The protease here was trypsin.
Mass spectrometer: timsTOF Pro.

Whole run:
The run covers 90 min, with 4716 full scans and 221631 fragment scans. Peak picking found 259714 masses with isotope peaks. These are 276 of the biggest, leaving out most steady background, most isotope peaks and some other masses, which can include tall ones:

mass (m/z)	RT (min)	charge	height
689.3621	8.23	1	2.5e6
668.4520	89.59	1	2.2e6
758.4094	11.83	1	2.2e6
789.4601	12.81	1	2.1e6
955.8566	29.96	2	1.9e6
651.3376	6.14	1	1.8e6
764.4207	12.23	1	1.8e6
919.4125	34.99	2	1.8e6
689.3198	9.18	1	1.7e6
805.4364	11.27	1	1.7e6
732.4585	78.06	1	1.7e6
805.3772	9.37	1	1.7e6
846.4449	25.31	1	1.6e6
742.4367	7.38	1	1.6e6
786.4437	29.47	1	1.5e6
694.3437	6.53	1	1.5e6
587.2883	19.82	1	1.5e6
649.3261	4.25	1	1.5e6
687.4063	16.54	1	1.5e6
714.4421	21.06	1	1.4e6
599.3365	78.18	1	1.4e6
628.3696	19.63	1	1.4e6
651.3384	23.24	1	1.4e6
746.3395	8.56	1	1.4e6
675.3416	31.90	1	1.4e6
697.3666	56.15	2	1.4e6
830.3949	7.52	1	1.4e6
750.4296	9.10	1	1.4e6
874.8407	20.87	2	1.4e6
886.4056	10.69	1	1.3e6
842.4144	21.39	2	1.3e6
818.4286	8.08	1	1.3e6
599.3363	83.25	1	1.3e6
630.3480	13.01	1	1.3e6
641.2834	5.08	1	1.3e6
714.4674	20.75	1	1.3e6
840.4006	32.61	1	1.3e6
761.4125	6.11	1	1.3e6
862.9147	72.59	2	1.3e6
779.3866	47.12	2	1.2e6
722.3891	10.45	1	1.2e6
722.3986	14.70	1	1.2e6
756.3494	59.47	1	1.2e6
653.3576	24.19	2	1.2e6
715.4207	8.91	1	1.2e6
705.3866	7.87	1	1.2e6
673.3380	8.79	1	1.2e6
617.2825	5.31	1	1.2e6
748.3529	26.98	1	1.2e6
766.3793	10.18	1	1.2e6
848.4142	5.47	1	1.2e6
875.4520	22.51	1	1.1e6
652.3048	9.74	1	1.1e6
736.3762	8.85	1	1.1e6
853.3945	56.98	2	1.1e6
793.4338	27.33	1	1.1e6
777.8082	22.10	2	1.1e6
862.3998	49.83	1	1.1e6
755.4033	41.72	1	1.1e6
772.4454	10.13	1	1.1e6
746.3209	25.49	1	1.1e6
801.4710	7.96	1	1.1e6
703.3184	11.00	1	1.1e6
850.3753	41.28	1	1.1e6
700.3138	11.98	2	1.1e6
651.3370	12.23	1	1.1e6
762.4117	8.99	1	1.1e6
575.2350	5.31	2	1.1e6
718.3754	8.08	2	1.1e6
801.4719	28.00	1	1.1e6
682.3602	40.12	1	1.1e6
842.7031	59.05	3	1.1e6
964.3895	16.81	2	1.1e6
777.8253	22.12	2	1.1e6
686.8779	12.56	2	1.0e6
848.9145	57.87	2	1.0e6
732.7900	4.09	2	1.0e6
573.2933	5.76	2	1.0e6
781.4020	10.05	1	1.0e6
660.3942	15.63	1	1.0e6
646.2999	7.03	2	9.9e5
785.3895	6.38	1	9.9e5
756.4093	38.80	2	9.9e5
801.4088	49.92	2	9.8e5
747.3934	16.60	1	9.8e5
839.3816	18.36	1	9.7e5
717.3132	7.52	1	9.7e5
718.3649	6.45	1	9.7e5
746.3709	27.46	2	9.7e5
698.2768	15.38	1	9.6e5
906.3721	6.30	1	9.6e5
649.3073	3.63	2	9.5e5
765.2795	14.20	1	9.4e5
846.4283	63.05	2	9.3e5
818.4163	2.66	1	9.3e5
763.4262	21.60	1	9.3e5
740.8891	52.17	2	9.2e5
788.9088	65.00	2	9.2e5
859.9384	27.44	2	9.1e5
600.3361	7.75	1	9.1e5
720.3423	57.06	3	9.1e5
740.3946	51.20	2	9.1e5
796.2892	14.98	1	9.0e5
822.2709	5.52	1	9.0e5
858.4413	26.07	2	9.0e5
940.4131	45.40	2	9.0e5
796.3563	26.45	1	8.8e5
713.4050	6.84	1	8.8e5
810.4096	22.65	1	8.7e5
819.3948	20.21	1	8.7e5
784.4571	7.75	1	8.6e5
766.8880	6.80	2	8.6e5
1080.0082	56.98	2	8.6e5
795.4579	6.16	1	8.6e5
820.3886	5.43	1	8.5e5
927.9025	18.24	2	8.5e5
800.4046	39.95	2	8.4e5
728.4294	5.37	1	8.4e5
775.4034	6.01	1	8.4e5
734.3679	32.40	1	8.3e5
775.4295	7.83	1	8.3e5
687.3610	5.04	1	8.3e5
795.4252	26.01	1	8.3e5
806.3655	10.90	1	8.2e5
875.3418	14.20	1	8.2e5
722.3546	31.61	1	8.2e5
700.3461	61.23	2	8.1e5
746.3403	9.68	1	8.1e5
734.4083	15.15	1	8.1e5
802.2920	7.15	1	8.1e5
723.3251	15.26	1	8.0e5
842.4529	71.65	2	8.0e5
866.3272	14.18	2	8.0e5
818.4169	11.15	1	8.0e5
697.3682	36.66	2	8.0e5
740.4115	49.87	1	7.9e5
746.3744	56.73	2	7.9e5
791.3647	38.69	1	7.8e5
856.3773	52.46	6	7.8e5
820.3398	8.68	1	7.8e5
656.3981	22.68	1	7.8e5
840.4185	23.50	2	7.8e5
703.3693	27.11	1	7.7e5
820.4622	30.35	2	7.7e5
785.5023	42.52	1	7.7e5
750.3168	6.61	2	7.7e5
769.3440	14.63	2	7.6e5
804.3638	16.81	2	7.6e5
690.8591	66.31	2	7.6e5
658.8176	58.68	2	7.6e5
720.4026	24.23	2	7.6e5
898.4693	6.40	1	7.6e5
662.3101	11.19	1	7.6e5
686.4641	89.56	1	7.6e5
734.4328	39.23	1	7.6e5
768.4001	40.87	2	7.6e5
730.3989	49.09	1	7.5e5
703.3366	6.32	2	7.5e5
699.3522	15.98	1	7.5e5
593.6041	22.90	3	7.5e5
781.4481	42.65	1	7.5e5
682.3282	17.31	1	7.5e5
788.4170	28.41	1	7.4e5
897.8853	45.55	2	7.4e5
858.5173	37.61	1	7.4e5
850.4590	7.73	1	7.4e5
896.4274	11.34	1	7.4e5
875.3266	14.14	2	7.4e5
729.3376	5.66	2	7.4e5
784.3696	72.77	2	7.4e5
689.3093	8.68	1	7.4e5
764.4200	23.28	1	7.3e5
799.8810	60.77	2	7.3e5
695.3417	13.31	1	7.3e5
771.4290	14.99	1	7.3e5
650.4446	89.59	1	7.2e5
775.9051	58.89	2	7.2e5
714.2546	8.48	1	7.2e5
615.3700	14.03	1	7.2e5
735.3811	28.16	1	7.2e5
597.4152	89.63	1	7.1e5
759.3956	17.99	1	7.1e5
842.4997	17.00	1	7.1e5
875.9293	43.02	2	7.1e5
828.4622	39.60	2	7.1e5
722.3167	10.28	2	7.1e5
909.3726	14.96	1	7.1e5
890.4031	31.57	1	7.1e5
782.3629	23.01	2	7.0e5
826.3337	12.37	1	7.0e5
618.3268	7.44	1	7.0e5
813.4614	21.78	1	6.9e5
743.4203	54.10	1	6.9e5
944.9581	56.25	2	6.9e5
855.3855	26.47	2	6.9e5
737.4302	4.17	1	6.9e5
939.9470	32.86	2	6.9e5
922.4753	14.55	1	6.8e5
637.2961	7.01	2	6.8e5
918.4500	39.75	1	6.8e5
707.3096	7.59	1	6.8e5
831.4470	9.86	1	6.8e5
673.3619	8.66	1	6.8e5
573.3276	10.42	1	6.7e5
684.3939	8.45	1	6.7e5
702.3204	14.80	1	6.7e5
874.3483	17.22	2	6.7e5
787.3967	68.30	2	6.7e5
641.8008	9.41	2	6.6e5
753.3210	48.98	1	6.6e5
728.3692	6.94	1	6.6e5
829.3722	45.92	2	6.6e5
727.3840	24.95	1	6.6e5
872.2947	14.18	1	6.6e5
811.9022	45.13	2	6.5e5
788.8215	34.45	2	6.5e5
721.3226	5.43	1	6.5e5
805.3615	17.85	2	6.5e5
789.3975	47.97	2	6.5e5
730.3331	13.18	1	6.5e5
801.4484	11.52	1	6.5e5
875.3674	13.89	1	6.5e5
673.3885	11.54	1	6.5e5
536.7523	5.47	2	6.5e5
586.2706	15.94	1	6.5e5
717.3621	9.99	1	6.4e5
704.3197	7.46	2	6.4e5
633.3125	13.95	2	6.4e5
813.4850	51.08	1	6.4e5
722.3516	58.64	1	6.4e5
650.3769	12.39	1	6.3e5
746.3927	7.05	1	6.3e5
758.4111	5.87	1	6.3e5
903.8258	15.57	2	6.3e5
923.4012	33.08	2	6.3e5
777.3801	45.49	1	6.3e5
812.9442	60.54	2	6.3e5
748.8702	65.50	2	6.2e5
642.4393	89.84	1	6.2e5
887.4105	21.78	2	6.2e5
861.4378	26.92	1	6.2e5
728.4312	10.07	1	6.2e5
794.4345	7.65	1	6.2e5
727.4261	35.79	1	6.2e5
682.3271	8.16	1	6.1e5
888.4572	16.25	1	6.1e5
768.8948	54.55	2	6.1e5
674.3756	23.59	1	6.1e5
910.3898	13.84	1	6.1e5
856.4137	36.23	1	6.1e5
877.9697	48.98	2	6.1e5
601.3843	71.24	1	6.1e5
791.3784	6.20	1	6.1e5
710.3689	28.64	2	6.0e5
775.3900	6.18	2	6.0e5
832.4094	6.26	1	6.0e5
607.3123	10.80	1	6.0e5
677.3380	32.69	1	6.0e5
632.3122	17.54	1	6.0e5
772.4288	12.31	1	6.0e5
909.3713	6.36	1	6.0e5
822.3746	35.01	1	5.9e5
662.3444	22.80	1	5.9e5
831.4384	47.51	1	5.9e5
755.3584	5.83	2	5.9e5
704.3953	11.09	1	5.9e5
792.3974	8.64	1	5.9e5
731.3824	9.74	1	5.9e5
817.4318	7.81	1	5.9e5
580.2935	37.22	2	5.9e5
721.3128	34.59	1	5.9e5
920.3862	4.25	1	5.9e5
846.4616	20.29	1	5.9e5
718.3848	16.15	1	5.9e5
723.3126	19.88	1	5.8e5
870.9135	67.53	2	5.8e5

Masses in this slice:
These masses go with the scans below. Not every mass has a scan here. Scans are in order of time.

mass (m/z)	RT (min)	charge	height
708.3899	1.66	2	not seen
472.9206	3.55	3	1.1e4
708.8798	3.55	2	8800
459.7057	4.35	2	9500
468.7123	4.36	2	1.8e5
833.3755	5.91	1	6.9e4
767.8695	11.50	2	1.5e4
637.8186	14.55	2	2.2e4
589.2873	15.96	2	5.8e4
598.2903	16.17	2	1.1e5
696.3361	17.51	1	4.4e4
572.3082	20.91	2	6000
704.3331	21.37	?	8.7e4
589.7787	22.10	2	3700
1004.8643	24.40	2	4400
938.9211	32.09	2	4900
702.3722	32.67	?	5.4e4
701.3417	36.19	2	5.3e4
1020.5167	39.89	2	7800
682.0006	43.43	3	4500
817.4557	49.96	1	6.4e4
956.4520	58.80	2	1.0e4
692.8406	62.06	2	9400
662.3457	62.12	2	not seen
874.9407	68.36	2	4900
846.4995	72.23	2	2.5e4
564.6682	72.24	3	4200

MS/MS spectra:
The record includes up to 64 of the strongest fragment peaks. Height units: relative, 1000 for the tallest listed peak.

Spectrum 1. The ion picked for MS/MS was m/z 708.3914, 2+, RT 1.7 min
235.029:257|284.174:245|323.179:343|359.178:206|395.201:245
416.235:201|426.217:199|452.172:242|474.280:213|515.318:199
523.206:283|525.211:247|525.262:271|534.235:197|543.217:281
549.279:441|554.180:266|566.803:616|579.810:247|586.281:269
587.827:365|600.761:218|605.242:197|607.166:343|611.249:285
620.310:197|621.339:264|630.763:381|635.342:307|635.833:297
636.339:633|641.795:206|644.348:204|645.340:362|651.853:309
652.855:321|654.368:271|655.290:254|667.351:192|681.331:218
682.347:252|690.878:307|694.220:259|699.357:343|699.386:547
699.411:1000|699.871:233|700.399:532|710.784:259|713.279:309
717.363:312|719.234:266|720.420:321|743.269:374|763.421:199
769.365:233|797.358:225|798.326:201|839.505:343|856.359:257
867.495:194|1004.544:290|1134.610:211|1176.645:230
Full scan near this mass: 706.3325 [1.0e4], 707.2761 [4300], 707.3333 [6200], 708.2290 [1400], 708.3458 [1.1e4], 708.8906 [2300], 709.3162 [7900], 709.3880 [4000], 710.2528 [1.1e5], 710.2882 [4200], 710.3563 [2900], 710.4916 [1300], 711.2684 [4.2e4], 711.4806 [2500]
Annotation: 284.17 is y2; 395.20 is y3-NH3; 549.28 is y4; 587.83 is y10²⁺; 635.34 is b11²⁺; 651.85 is y11²⁺; 699.39 is precursor-H2O²⁺; 699.41 is b6; 699.87 is precursor-NH3²⁺; 839.51 is a8; 867.50 is b8; 1004.54 is b9
First choice: LQTSLRPAHQHK
Confidence: secure
Lower-ranked matches: none

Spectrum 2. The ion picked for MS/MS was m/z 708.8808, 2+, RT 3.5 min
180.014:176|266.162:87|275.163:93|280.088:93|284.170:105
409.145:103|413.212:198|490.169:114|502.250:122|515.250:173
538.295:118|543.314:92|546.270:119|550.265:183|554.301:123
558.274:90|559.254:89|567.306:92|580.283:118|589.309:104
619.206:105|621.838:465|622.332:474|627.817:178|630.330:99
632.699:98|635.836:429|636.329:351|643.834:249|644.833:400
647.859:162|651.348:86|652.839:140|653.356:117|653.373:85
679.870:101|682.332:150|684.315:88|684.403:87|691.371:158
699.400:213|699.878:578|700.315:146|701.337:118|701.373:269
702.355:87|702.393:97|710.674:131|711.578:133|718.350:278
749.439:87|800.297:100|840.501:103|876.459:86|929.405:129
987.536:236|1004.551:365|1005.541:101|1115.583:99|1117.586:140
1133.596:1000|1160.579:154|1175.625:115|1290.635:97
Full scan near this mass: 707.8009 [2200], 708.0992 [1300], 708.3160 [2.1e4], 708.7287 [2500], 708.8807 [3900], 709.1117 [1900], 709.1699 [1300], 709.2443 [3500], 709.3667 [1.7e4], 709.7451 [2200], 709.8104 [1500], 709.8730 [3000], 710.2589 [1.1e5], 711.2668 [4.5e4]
Against scan 1, the neutral mass is about 0.98 Da heavier. Shared peaks include that scan's b6, b9 and y2. Shifted by that mass, divided by the ion's charge: that scan's b11²⁺ to 635.84, y4 to 550.27.
Annotation: 266.16 is y2-H2O; 284.17 is y2; 413.21 is y3; 543.31 is b5; 550.27 is y4; 567.31 is b10²⁺; 635.84 is b11²⁺; 643.83 is y11-NH3²⁺; 699.40 is b6; 699.88 is precursor-H2O²⁺; 701.34 is y6-NH3; 718.35 is y6; 987.54 is y8; 1004.55 is b9; 1115.58 is b10-H2O; 1133.60 is b10; 1175.63 is y10
First choice: LQTSLRPAHQ[+0.9840]HK
Confidence: secure
Lower-ranked matches: none

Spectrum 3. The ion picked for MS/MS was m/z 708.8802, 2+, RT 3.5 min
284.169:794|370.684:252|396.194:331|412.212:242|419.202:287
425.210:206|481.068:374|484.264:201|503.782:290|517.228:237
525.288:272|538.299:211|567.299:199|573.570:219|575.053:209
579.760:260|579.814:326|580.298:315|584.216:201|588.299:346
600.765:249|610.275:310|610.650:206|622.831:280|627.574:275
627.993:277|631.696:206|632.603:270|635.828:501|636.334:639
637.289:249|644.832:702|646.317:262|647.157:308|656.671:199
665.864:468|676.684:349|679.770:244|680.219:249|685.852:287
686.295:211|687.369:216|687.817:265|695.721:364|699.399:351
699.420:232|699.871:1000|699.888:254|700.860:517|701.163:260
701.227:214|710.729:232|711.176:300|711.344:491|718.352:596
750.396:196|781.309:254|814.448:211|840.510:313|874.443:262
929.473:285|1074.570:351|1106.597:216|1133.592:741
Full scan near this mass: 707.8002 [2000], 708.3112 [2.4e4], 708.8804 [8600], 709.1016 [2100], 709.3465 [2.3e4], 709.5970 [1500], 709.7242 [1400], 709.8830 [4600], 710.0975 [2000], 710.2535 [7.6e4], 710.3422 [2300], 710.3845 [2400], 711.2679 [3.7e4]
Annotation: 284.17 is y2; 412.21 is b4-H2O; 567.30 is b10²⁺; 635.83 is b11²⁺; 636.33 is b11²⁺ isotope; 699.40 is b6; 699.87 is precursor-H2O²⁺; 718.35 is y6; 874.44 is y7; 1074.57 is y9; 1133.59 is b10
First choice: LQTSLRPAHQ[+0.9840]HK
Confidence: uncertain
Lower-ranked matches: none

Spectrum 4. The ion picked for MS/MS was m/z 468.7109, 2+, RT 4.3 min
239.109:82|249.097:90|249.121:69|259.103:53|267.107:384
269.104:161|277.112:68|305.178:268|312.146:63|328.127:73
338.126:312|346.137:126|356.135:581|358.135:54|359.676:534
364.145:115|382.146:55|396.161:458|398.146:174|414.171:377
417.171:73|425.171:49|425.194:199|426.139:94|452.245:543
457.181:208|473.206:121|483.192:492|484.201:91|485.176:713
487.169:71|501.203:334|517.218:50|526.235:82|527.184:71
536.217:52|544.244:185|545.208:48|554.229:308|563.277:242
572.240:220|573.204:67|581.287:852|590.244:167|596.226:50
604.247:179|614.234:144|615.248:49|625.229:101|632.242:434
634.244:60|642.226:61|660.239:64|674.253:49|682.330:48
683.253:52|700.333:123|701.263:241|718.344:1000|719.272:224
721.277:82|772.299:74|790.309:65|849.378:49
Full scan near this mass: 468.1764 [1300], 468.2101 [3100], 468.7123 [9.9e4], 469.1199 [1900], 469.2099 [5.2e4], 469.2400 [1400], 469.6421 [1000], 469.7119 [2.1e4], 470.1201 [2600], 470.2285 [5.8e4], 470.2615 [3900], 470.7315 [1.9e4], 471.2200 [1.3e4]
Annotation: 249.10 is int HE-H2O; 267.11 is int HE; 269.10 is int MH; 305.18 is y3; 338.13 is b3-H2O; 346.14 is int EFS-H2O; 356.14 is b3; 359.68 is y6²⁺; 364.15 is int EFS; 396.16 is int HEF-H2O; 398.15 is int MHE; 414.17 is int HEF; 425.19 is y7²⁺; 452.25 is y4; 457.18 is a4; 485.18 is b4; 501.20 is int HEFS; 545.21 is int MHEF; 563.28 is y5-H2O; 581.29 is y5; 604.25 is a5; 614.23 is b5-H2O; 632.24 is b5; 700.33 is y6-H2O; 701.26 is b6-H2O; 718.34 is y6; 719.27 is b6; 772.30 is b7-H2O; 790.31 is b7; 849.38 is y7
First choice: SMHEFSAK
Confidence: secure
Lower-ranked matches: none

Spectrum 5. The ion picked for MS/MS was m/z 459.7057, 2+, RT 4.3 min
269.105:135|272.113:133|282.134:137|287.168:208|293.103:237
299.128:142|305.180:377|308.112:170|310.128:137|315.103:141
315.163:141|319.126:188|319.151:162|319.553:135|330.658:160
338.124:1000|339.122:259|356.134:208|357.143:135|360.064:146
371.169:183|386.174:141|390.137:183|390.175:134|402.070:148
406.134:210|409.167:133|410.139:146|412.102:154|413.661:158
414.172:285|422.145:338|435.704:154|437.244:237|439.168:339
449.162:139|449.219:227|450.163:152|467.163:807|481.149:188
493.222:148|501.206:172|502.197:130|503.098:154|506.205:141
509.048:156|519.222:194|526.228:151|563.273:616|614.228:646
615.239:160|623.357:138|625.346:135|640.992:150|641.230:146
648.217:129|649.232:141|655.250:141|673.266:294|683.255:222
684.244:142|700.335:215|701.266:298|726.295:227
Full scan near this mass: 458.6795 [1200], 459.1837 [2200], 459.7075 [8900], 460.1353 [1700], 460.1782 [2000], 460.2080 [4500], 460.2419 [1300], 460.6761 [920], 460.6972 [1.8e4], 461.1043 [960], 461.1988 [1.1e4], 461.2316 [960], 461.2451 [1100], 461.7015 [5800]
Against scan 4, the neutral mass is about 18.01 Da lighter. The peaks in common include that scan's b3 and y3. Moved by the same mass: that scan's b4 to 467.16, b5 to 614.23, b6 to 701.27, y5 to 563.27, y6 to 700.34.
Annotation: 287.17 is y3-H2O; 305.18 is y3; 338.12 is b3-H2O; 356.13 is b3; 439.17 is a4; 449.16 is b4-H2O; 467.16 is b4; 563.27 is y5; 614.23 is b5; 673.27 is a6; 683.26 is b6-H2O; 700.34 is y6; 701.27 is b6
First choice: SMHE[-18.0106]FSAK
Confidence: probable
Lower-ranked matches: none

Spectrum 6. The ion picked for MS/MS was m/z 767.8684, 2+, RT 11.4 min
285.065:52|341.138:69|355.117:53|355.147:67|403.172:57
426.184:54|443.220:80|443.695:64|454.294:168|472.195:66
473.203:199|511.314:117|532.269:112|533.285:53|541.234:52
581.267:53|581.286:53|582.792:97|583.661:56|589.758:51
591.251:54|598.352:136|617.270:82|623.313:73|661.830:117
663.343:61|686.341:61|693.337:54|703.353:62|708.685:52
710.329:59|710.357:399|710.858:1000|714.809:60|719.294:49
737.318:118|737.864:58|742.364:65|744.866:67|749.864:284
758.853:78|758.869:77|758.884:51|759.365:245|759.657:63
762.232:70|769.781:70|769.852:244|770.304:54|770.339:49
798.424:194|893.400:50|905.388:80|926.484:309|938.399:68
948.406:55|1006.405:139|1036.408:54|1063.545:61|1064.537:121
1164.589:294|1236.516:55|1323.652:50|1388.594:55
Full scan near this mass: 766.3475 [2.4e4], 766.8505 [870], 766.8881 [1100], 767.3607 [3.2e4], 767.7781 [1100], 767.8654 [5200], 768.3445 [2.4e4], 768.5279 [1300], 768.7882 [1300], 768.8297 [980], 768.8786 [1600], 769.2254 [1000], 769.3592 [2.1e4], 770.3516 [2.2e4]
Annotation: 454.29 is y4; 472.20 is b5; 511.31 is y5; 532.27 is y10²⁺; 541.23 is b11²⁺; 582.79 is y11²⁺; 589.76 is b12²⁺; 591.25 is b6-H2O; 598.35 is y6; 661.83 is y13²⁺; 710.36 is y14²⁺; 719.29 is b7-H2O; 737.32 is b7; 758.87 is precursor-H2O²⁺; 759.37 is precursor-NH3²⁺; 798.42 is y8; 926.48 is y9; 1006.41 is b10-H2O; 1063.55 is y10; 1164.59 is y11
First choice: DPSATHQEASGPPLK
Confidence: secure
Lower-ranked matches: none

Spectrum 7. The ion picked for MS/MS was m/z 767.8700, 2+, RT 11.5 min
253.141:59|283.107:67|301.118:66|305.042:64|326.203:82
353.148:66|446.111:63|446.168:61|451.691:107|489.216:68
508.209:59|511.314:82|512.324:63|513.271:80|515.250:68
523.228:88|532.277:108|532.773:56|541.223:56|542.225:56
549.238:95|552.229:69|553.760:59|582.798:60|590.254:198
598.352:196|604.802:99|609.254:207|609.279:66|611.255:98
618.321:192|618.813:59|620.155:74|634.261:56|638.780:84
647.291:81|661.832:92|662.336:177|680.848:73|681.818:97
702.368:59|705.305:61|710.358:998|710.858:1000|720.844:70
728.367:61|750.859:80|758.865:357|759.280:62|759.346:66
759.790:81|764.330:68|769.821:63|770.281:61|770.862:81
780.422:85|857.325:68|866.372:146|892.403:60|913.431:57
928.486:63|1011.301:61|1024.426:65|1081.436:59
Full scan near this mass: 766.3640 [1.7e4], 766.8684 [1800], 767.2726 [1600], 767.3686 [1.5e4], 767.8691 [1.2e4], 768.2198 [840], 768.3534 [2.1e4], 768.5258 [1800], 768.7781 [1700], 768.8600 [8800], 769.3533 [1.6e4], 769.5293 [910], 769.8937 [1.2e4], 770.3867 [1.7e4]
Same precursor as scan 6 and at about the same time. The peaks in common include scan 6's b11²⁺, y5, y6, y10²⁺, y11²⁺, y13²⁺ and y14²⁺.
Annotation: 353.15 is b4-H2O; 511.31 is y5; 532.28 is y10²⁺; 541.22 is b11²⁺; 582.80 is y11²⁺; 598.35 is y6; 609.25 is b6; 618.32 is y12²⁺; 661.83 is y13²⁺; 710.36 is y14²⁺; 710.86 is y14²⁺ isotope; 758.87 is precursor-H2O²⁺; 759.35 is precursor-NH3²⁺; 780.42 is y8-H2O; 866.37 is b8; 1024.43 is b10; 1081.44 is b11
First choice: DPSATHQEASGPPLK
Confidence: secure
Lower-ranked matches: none

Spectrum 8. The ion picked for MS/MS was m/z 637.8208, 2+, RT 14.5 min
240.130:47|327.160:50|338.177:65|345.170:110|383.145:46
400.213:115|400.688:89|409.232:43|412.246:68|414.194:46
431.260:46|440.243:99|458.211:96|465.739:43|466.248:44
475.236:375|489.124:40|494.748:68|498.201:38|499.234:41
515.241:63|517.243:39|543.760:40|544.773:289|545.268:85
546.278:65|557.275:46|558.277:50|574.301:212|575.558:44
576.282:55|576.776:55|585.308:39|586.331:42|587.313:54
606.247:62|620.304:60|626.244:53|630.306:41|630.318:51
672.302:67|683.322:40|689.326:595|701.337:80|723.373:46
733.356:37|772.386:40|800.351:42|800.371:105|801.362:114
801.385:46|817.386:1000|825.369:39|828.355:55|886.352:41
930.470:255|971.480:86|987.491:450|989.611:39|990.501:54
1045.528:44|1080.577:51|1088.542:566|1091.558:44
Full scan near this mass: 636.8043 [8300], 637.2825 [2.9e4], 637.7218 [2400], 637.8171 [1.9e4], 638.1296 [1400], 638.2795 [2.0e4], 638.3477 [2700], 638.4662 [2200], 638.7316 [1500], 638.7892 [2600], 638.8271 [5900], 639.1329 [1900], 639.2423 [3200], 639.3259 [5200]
Annotation: 327.16 is b4-H2O; 338.18 is y2; 345.17 is b4; 400.21 is int TGLQ; 400.69 is y6-NH3²⁺; 414.19 is int GLQD; 440.24 is b5-H2O; 458.21 is y3-NH3; 465.74 is y7²⁺; 475.24 is y3; 544.77 is y9²⁺; 557.28 is y4-NH3; 574.30 is y4; 585.31 is y10-H2O²⁺; 672.30 is y5-NH3; 683.32 is b7-H2O; 689.33 is y5; 701.34 is b7; 800.37 is y6-NH3; 817.39 is y6; 930.47 is y7; 987.49 is y8; 1088.54 is y9
First choice: SVTGLQDVHYR
Confidence: secure
Lower-ranked matches: none

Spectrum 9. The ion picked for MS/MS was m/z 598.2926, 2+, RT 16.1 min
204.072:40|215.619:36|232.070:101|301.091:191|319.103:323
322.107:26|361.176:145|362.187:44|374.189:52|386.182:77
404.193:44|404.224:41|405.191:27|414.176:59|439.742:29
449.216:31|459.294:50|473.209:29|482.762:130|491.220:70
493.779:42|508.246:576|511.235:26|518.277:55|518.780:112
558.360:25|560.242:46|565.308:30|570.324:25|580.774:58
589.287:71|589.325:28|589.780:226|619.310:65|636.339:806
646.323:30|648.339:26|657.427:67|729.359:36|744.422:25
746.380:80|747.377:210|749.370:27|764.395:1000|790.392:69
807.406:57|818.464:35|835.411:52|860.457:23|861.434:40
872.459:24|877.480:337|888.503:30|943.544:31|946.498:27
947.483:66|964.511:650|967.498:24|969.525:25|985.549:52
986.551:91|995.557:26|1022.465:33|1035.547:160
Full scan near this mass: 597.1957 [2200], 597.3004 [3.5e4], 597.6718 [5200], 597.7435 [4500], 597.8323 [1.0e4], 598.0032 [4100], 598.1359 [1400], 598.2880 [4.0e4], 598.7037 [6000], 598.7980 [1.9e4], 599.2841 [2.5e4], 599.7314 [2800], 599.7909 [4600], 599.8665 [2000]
Annotation: 232.07 is b2; 301.09 is b3-H2O; 319.10 is b3; 361.18 is y3; 374.19 is y6-NH3²⁺; 404.22 is int QKF; 414.18 is b4-H2O; 482.76 is y8²⁺; 491.22 is y4-NH3; 508.25 is y4; 511.24 is b9²⁺; 518.28 is y9²⁺; 560.24 is b5; 589.29 is precursor-H2O²⁺; 589.78 is precursor-NH3²⁺; 619.31 is y5-NH3; 636.34 is y5; 746.38 is y6-H2O; 747.38 is y6-NH3; 764.40 is y6; 807.41 is a7; 835.41 is b7; 860.46 is y7-NH3; 877.48 is y7; 946.50 is y8-H2O; 947.48 is y8-NH3; 964.51 is y8; 1035.55 is y9
First choice: C[+57.0215]ASLQKFGER
Confidence: uncertain
Lower-ranked matches: C[+57.0215]ASIQKFGER, uncertain
Leucine and isoleucine cannot be told apart here.

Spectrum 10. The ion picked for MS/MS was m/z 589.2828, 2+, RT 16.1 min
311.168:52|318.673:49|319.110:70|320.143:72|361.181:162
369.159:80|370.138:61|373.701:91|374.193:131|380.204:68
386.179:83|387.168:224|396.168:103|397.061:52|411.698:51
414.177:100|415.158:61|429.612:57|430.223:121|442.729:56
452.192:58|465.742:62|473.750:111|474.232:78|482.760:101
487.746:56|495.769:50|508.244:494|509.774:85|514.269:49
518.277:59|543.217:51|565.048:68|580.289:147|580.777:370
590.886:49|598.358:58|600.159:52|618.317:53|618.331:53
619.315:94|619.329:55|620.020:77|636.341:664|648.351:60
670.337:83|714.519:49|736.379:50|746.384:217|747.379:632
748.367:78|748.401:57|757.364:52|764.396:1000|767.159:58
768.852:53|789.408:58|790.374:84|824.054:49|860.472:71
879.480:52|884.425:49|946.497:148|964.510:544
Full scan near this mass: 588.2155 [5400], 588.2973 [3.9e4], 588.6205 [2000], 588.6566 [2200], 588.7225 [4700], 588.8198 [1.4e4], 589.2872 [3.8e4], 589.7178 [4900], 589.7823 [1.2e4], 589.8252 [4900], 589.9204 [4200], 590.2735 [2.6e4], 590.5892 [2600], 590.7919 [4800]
Annotation: nothing assigned
First choice: no confident match

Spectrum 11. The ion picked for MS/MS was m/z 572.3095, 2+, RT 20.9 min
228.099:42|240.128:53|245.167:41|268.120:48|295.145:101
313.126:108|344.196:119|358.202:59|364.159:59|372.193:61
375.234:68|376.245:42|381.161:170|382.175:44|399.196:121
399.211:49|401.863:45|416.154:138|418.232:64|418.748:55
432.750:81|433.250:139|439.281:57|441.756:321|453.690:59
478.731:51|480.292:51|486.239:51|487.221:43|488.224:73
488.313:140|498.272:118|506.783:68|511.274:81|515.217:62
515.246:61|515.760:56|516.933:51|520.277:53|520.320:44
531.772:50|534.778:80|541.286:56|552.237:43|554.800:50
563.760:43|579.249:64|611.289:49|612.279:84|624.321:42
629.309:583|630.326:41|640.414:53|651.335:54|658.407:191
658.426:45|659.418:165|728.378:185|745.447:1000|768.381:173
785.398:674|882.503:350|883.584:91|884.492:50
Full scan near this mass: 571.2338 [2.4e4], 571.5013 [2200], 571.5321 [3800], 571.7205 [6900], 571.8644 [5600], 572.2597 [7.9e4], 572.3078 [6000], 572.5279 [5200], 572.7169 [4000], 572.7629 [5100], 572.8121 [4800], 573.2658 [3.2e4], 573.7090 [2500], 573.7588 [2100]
Annotation: 358.20 is y3-NH3; 375.23 is y3; 381.16 is b3-H2O; 432.75 is y8-H2O²⁺; 441.76 is y8²⁺; 488.31 is y4; 745.45 is y7; 882.50 is y8
First choice: NFHSGLLLSR
Confidence: secure
Lower-ranked matches: none

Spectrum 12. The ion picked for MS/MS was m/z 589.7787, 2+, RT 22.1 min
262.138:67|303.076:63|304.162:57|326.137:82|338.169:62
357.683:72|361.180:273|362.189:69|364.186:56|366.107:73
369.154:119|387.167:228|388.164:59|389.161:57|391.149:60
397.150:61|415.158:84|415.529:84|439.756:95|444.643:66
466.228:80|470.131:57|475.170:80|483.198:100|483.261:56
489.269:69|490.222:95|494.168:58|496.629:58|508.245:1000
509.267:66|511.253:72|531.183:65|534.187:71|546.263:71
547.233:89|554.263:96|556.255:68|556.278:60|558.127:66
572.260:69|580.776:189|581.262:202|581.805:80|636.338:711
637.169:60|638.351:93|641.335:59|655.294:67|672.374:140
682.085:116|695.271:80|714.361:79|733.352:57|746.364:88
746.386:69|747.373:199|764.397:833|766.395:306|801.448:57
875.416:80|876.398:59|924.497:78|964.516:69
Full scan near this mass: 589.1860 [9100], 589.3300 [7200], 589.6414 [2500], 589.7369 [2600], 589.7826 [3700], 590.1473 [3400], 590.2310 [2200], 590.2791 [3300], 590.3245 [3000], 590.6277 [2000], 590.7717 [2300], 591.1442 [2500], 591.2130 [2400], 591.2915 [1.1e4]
Annotation: 304.16 is y2; 361.18 is y3; 387.17 is a4; 397.15 is b4-H2O; 415.16 is b4; 508.25 is y4; 509.27 is y9-H2O²⁺; 580.78 is precursor-H2O²⁺; 581.26 is precursor-NH3²⁺; 636.34 is y5; 746.39 is y6-H2O; 747.37 is y6-NH3; 764.40 is y6; 875.42 is b8; 964.52 is y8
First choice: C[+39.9949]ASLQKFGER
Confidence: outside chance
Lower-ranked matches: C[+39.9949]ASIQKFGER, outside chance
Leucine and isoleucine cannot be told apart here.

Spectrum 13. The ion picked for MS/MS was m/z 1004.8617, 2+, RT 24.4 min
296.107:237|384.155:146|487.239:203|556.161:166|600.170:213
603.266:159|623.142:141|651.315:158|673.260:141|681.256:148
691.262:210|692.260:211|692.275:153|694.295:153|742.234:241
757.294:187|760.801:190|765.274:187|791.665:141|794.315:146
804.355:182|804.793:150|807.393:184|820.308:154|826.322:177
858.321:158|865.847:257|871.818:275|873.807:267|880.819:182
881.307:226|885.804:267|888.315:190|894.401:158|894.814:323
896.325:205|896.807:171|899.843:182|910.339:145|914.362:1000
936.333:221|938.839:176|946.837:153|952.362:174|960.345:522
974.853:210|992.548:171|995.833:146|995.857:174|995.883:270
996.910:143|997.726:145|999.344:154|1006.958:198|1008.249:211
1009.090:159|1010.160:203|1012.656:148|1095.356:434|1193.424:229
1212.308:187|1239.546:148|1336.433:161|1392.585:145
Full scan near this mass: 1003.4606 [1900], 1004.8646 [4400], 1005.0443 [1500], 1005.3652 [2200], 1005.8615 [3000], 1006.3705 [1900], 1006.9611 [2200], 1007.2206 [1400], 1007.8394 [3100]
Annotation: 384.16 is y3; 673.26 is y6; 691.26 is b6; 820.31 is b7; 885.80 is b16-H2O²⁺; 894.81 is b16²⁺; 914.36 is y9; 960.35 is b17²⁺; 995.86 is precursor-H2O²⁺; 1095.36 is b9
First choice: GKDTC[+57.0215]EEDC[+57.0215]PGSTMGYMA
Confidence: probable
Lower-ranked matches: none

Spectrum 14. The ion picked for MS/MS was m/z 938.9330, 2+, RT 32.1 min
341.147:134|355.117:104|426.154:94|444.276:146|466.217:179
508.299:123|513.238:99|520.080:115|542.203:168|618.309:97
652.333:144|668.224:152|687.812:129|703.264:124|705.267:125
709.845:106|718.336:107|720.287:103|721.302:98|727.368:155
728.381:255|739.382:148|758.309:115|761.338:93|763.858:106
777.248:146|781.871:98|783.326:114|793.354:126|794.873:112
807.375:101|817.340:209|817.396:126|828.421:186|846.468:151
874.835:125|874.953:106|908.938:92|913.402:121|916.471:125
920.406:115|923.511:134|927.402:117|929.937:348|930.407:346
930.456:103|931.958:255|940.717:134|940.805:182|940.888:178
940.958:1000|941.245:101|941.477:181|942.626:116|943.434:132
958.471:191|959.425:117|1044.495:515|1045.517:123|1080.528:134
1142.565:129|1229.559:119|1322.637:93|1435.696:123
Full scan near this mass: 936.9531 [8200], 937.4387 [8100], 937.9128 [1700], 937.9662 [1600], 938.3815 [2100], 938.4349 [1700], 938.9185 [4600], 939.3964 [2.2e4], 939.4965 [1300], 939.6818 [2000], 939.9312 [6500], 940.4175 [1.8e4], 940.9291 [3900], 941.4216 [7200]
Annotation: 355.12 is b4-NH3; 426.15 is b5-NH3; 513.24 is y4; 703.26 is b7-NH3; 720.29 is b7; 727.37 is y6; 781.87 is y14²⁺; 817.40 is y15²⁺; 828.42 is y7; 920.41 is b9; 929.94 is precursor-H2O²⁺; 930.41 is precursor-NH3²⁺; 1044.50 is y9
First choice: ENAGANYLSETLTSHNR
Confidence: probable
Lower-ranked matches: none

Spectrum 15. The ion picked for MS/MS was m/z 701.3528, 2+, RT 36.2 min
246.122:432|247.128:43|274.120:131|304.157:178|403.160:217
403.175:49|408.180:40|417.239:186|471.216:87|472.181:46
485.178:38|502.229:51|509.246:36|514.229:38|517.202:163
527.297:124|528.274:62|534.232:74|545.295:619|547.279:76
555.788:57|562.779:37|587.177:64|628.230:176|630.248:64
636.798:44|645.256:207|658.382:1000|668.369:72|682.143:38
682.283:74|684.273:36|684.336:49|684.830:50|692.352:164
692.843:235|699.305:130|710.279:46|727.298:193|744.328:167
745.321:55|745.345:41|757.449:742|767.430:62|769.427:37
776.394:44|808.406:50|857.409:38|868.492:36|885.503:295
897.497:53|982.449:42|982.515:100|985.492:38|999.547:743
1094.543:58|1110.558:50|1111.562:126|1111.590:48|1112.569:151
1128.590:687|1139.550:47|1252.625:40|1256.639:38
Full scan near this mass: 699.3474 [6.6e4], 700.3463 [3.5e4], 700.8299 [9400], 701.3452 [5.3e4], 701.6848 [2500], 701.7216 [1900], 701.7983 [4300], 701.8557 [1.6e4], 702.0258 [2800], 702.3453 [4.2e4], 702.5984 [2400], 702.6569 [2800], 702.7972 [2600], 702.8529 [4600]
Annotation: 246.12 is a2; 274.12 is b2; 304.16 is y2; 403.16 is b3; 417.24 is y3; 471.22 is int ENQV; 517.20 is b4; 528.27 is y4-NH3; 545.30 is y4; 555.79 is y9-H2O²⁺; 628.23 is b5-NH3; 645.26 is b5; 658.38 is y5; 692.35 is precursor-H2O²⁺; 692.84 is precursor-NH3²⁺; 727.30 is b6-NH3; 744.33 is b6; 757.45 is y6; 857.41 is b7; 885.50 is y7; 982.52 is y8-NH3; 999.55 is y8; 1111.56 is y9-NH3; 1112.57 is y9-NH3 isotope; 1128.59 is y9
First choice: C[+57.0215]IENQVLQLER
Confidence: secure
Lower-ranked matches: none

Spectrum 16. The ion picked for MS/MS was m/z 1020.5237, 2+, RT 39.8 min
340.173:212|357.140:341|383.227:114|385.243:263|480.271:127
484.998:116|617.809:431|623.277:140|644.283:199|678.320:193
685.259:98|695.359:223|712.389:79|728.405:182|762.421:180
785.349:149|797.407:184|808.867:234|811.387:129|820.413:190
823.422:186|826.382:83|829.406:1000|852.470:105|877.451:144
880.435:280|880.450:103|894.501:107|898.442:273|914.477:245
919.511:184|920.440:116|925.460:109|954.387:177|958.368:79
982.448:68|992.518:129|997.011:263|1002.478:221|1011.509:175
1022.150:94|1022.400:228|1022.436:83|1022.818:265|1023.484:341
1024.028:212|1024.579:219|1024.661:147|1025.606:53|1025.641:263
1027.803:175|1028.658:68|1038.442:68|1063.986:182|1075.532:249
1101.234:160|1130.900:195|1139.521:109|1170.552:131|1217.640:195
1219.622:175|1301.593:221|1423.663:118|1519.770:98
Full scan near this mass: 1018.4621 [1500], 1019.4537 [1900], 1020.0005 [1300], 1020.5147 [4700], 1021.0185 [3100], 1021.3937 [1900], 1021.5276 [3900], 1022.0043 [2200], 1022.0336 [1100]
Annotation: 383.23 is b4; 480.27 is b5; 695.36 is b7; 762.42 is y7; 820.41 is y16-H2O²⁺; 823.42 is b8; 829.41 is y16²⁺; 877.45 is y8; 1011.51 is precursor-H2O²⁺; 1075.53 is b11-NH3; 1217.64 is y12
First choice: PAITPQSQPATADSTVTVQK
Confidence: probable
Lower-ranked matches: none

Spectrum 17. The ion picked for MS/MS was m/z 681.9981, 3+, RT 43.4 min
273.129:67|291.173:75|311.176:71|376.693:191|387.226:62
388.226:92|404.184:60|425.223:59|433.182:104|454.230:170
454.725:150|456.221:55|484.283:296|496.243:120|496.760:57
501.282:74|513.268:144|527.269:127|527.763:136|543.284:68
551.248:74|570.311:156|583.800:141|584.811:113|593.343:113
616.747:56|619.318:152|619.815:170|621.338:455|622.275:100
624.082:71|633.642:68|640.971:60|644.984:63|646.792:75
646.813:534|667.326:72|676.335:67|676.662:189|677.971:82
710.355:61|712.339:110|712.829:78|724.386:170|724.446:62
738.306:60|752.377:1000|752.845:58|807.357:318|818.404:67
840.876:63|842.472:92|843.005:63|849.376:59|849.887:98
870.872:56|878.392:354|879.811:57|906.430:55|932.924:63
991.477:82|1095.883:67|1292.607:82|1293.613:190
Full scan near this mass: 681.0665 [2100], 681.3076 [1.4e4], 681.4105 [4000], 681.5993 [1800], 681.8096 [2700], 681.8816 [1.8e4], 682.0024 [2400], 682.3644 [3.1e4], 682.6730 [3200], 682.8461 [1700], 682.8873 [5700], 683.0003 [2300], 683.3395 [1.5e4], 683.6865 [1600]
Annotation: 311.18 is b5²⁺; 376.69 is b6²⁺; 404.18 is y7²⁺; 425.22 is b7²⁺; 433.18 is int MPGF; 484.28 is b4; 496.24 is y9²⁺; 527.27 is b9²⁺; 543.28 is int PGFLAG; 583.80 is b10²⁺; 593.34 is a5; 619.32 is b11²⁺; 619.82 is b11²⁺ isotope; 621.34 is b5; 622.28 is y5; 646.81 is y12²⁺; 676.34 is precursor-NH3³⁺; 712.34 is y13²⁺; 724.39 is a6; 752.38 is b6; 807.36 is y7; 840.88 is b15-NH3²⁺; 849.38 is b15²⁺; 878.39 is y8; 991.48 is y9; 1292.61 is y12
First choice: RDVLHMPGFLAGQC[+57.0215]DLSK
Confidence: probable
Lower-ranked matches: none

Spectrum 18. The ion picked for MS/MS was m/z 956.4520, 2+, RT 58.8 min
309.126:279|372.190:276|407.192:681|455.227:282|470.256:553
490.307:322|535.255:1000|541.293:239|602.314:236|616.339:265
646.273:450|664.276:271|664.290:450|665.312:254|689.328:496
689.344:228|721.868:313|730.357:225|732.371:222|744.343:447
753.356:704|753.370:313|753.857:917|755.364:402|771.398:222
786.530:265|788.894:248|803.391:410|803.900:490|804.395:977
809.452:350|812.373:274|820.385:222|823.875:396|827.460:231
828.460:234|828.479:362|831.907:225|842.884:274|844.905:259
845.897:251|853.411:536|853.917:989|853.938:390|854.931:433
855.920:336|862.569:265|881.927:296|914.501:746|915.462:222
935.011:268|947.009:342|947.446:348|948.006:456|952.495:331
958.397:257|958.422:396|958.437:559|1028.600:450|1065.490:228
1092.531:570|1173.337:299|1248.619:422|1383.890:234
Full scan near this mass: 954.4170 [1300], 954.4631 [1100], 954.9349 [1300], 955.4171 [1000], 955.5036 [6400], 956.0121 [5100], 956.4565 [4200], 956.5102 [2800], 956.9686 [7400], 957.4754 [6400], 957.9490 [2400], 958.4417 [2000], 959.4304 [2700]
Annotation: 407.19 is y4; 470.26 is int IEQV; 535.26 is y5; 646.27 is b5-H2O; 664.28 is b5; 664.29 is y6; 689.34 is b11²⁺; 744.34 is b12-H2O²⁺; 753.37 is b12²⁺; 753.86 is y13²⁺; 820.39 is b6; 844.91 is b14-NH3²⁺; 853.41 is b14²⁺; 853.92 is b14²⁺ isotope; 881.93 is b15²⁺; 947.45 is precursor-H2O²⁺; 1092.53 is y10; 1248.62 is b10
First choice: YLEEERPFAIEQVTGM
Confidence: secure
Lower-ranked matches: none

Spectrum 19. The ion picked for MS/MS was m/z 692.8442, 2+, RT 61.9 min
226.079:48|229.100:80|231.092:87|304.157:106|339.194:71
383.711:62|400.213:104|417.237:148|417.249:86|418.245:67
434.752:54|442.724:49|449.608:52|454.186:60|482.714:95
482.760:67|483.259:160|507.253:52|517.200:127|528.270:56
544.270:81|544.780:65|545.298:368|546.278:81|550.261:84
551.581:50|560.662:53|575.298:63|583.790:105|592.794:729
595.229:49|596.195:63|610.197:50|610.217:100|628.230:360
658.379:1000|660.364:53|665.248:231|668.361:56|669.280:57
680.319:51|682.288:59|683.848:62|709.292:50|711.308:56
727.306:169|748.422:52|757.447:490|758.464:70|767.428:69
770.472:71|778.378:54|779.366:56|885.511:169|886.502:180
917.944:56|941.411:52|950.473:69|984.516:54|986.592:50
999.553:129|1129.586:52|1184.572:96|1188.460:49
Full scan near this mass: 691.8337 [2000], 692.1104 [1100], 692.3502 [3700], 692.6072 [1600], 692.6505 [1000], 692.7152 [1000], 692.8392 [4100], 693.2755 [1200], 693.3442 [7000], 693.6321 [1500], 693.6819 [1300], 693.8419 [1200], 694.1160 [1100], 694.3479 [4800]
Annotation: 226.08 is int N[-17.0265]Q; 304.16 is y2; 400.21 is y3-NH3; 417.25 is y3; 454.19 is int EN[-17.0265]QV; 482.76 is y8-H2O²⁺; 483.26 is y8-NH3²⁺; 528.27 is y4-NH3; 545.30 is y4; 610.22 is b5-H2O; 628.23 is b5; 658.38 is y5; 683.85 is precursor-H2O²⁺; 709.29 is b6-H2O; 727.31 is b6; 757.45 is y6; 885.51 is y7
First choice: C[+57.0215]IEN[-17.0265]QVLQLER
Confidence: outside chance
Lower-ranked matches: C[+57.0215]IENQ[-17.0265]VLQLER, outside chance
Positional isomers that this scan does not fully resolve.

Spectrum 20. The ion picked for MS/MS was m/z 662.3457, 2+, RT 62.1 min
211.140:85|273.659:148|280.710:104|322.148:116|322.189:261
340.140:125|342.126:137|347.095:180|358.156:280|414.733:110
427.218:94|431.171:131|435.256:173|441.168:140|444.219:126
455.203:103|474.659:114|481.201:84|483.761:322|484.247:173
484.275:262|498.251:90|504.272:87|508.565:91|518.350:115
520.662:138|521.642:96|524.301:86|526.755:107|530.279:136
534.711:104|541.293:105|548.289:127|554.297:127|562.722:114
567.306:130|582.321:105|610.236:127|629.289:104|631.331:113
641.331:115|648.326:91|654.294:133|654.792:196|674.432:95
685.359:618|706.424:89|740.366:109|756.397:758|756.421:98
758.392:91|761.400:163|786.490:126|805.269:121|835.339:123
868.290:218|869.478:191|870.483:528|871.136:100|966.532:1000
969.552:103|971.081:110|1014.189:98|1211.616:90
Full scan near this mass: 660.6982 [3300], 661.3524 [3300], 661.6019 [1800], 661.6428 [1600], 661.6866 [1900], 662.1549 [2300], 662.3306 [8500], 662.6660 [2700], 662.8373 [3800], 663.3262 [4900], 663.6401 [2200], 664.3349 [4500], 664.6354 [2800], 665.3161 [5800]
Annotation: 322.19 is y2; 342.13 is int DEP; 358.16 is b3; 455.20 is b4; 483.76 is y8²⁺; 548.29 is y9²⁺; 685.36 is y5; 756.40 is y6; 869.48 is y7; 966.53 is y8
First choice: LDEPLASYIFR
Confidence: secure
Lower-ranked matches: none

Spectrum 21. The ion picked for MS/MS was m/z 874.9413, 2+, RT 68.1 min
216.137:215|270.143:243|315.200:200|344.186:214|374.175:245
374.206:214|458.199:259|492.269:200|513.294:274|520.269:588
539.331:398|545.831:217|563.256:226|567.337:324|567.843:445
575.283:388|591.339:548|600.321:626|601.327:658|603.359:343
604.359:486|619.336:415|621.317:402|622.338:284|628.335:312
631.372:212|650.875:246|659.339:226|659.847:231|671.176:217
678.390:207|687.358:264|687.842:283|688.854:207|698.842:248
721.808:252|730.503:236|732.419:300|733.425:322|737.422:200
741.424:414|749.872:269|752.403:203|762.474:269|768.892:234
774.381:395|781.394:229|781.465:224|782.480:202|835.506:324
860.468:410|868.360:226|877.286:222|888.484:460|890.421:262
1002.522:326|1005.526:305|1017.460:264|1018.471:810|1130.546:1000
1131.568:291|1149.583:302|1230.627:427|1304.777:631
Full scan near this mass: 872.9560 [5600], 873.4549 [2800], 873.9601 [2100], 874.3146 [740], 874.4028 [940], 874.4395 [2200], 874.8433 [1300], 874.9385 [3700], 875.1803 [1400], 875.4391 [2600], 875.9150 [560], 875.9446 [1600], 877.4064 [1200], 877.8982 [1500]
Annotation: 520.27 is b5; 591.34 is a6; 600.32 is y5; 601.33 is b6-H2O; 619.34 is b6; 687.36 is y6; 732.42 is b7; 774.38 is y7; 860.47 is b8; 1017.46 is y9; 1130.55 is y10; 1131.57 is b11-H2O; 1149.58 is b11
First choice: TLFSAVLQDSSPAAWR
Confidence: probable
Lower-ranked matches: none

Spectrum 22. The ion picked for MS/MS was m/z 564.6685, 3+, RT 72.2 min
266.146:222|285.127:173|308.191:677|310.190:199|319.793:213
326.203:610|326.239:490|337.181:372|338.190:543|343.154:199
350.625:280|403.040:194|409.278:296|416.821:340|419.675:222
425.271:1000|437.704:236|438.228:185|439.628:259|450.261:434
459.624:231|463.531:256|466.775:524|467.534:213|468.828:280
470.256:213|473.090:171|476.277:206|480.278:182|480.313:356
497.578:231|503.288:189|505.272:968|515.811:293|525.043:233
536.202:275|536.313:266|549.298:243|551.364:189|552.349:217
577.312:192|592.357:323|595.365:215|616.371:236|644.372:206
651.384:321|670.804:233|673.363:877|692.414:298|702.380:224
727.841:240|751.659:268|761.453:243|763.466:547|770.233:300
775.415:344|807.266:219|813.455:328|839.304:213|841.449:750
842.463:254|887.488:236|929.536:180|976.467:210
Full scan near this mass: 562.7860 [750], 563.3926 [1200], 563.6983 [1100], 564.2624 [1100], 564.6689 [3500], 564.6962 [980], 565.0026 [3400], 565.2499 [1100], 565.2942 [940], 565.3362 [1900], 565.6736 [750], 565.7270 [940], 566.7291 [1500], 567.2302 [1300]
Annotation: 326.24 is b3; 409.28 is b4-H2O; 425.27 is y4; 761.45 is y8; 763.47 is b8; 929.54 is y10
First choice: LVLTPPAAPAPAPAPPLV
Confidence: uncertain
Lower-ranked matches: none

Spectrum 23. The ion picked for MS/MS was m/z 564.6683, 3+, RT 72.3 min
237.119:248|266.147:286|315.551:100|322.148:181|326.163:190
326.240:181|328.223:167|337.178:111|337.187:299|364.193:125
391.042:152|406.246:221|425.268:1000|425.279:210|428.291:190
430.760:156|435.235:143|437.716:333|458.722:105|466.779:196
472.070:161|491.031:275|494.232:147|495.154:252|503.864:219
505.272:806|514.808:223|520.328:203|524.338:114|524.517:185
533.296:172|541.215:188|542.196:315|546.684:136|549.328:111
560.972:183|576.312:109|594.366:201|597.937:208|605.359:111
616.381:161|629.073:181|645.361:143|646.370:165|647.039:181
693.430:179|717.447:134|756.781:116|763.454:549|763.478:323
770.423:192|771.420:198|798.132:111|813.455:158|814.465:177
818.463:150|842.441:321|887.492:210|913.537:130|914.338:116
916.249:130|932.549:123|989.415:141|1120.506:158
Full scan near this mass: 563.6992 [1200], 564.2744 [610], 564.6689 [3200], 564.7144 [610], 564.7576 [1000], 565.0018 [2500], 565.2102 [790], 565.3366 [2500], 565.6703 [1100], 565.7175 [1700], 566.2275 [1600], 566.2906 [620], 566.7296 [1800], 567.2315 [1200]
Annotation: 326.24 is b3; 328.22 is y3; 425.28 is y4; 524.34 is b5; 763.48 is b8; 913.54 is b10-H2O
First choice: LVLTPPAAPAPAPAPPLV
Confidence: probable
Lower-ranked matches: none

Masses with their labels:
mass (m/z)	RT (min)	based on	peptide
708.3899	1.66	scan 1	LQTSLRPAHQHK
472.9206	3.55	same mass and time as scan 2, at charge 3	LQTSLRPAHQ[+0.9840]HK
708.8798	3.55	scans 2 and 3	LQTSLRPAHQ[+0.9840]HK
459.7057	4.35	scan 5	SMHE[-18.0106]FSAK
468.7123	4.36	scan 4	SMHEFSAK
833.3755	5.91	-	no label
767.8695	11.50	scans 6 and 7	DPSATHQEASGPPLK
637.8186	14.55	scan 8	SVTGLQDVHYR
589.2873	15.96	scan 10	no label
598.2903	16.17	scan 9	C[+57.0215]ASLQKFGER (I or L uncertain)
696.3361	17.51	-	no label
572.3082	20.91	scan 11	NFHSGLLLSR
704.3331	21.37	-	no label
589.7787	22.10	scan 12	C[+39.9949]ASLQKFGER (only a guess)
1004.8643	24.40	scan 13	GKDTC[+57.0215]EEDC[+57.0215]PGSTMGYMA
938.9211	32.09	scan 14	ENAGANYLSETLTSHNR
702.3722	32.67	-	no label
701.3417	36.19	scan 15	C[+57.0215]IENQVLQLER
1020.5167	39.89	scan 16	PAITPQSQPATADSTVTVQK
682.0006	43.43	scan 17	RDVLHMPGFLAGQC[+57.0215]DLSK
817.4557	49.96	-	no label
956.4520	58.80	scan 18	YLEEERPFAIEQVTGM
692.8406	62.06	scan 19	C[+57.0215]IEN[-17.0265]QVLQLER (only a guess)
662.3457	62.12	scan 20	LDEPLASYIFR
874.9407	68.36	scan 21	TLFSAVLQDSSPAAWR
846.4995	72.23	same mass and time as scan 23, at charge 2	LVLTPPAAPAPAPAPPLV
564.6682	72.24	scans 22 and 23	LVLTPPAAPAPAPAPPLV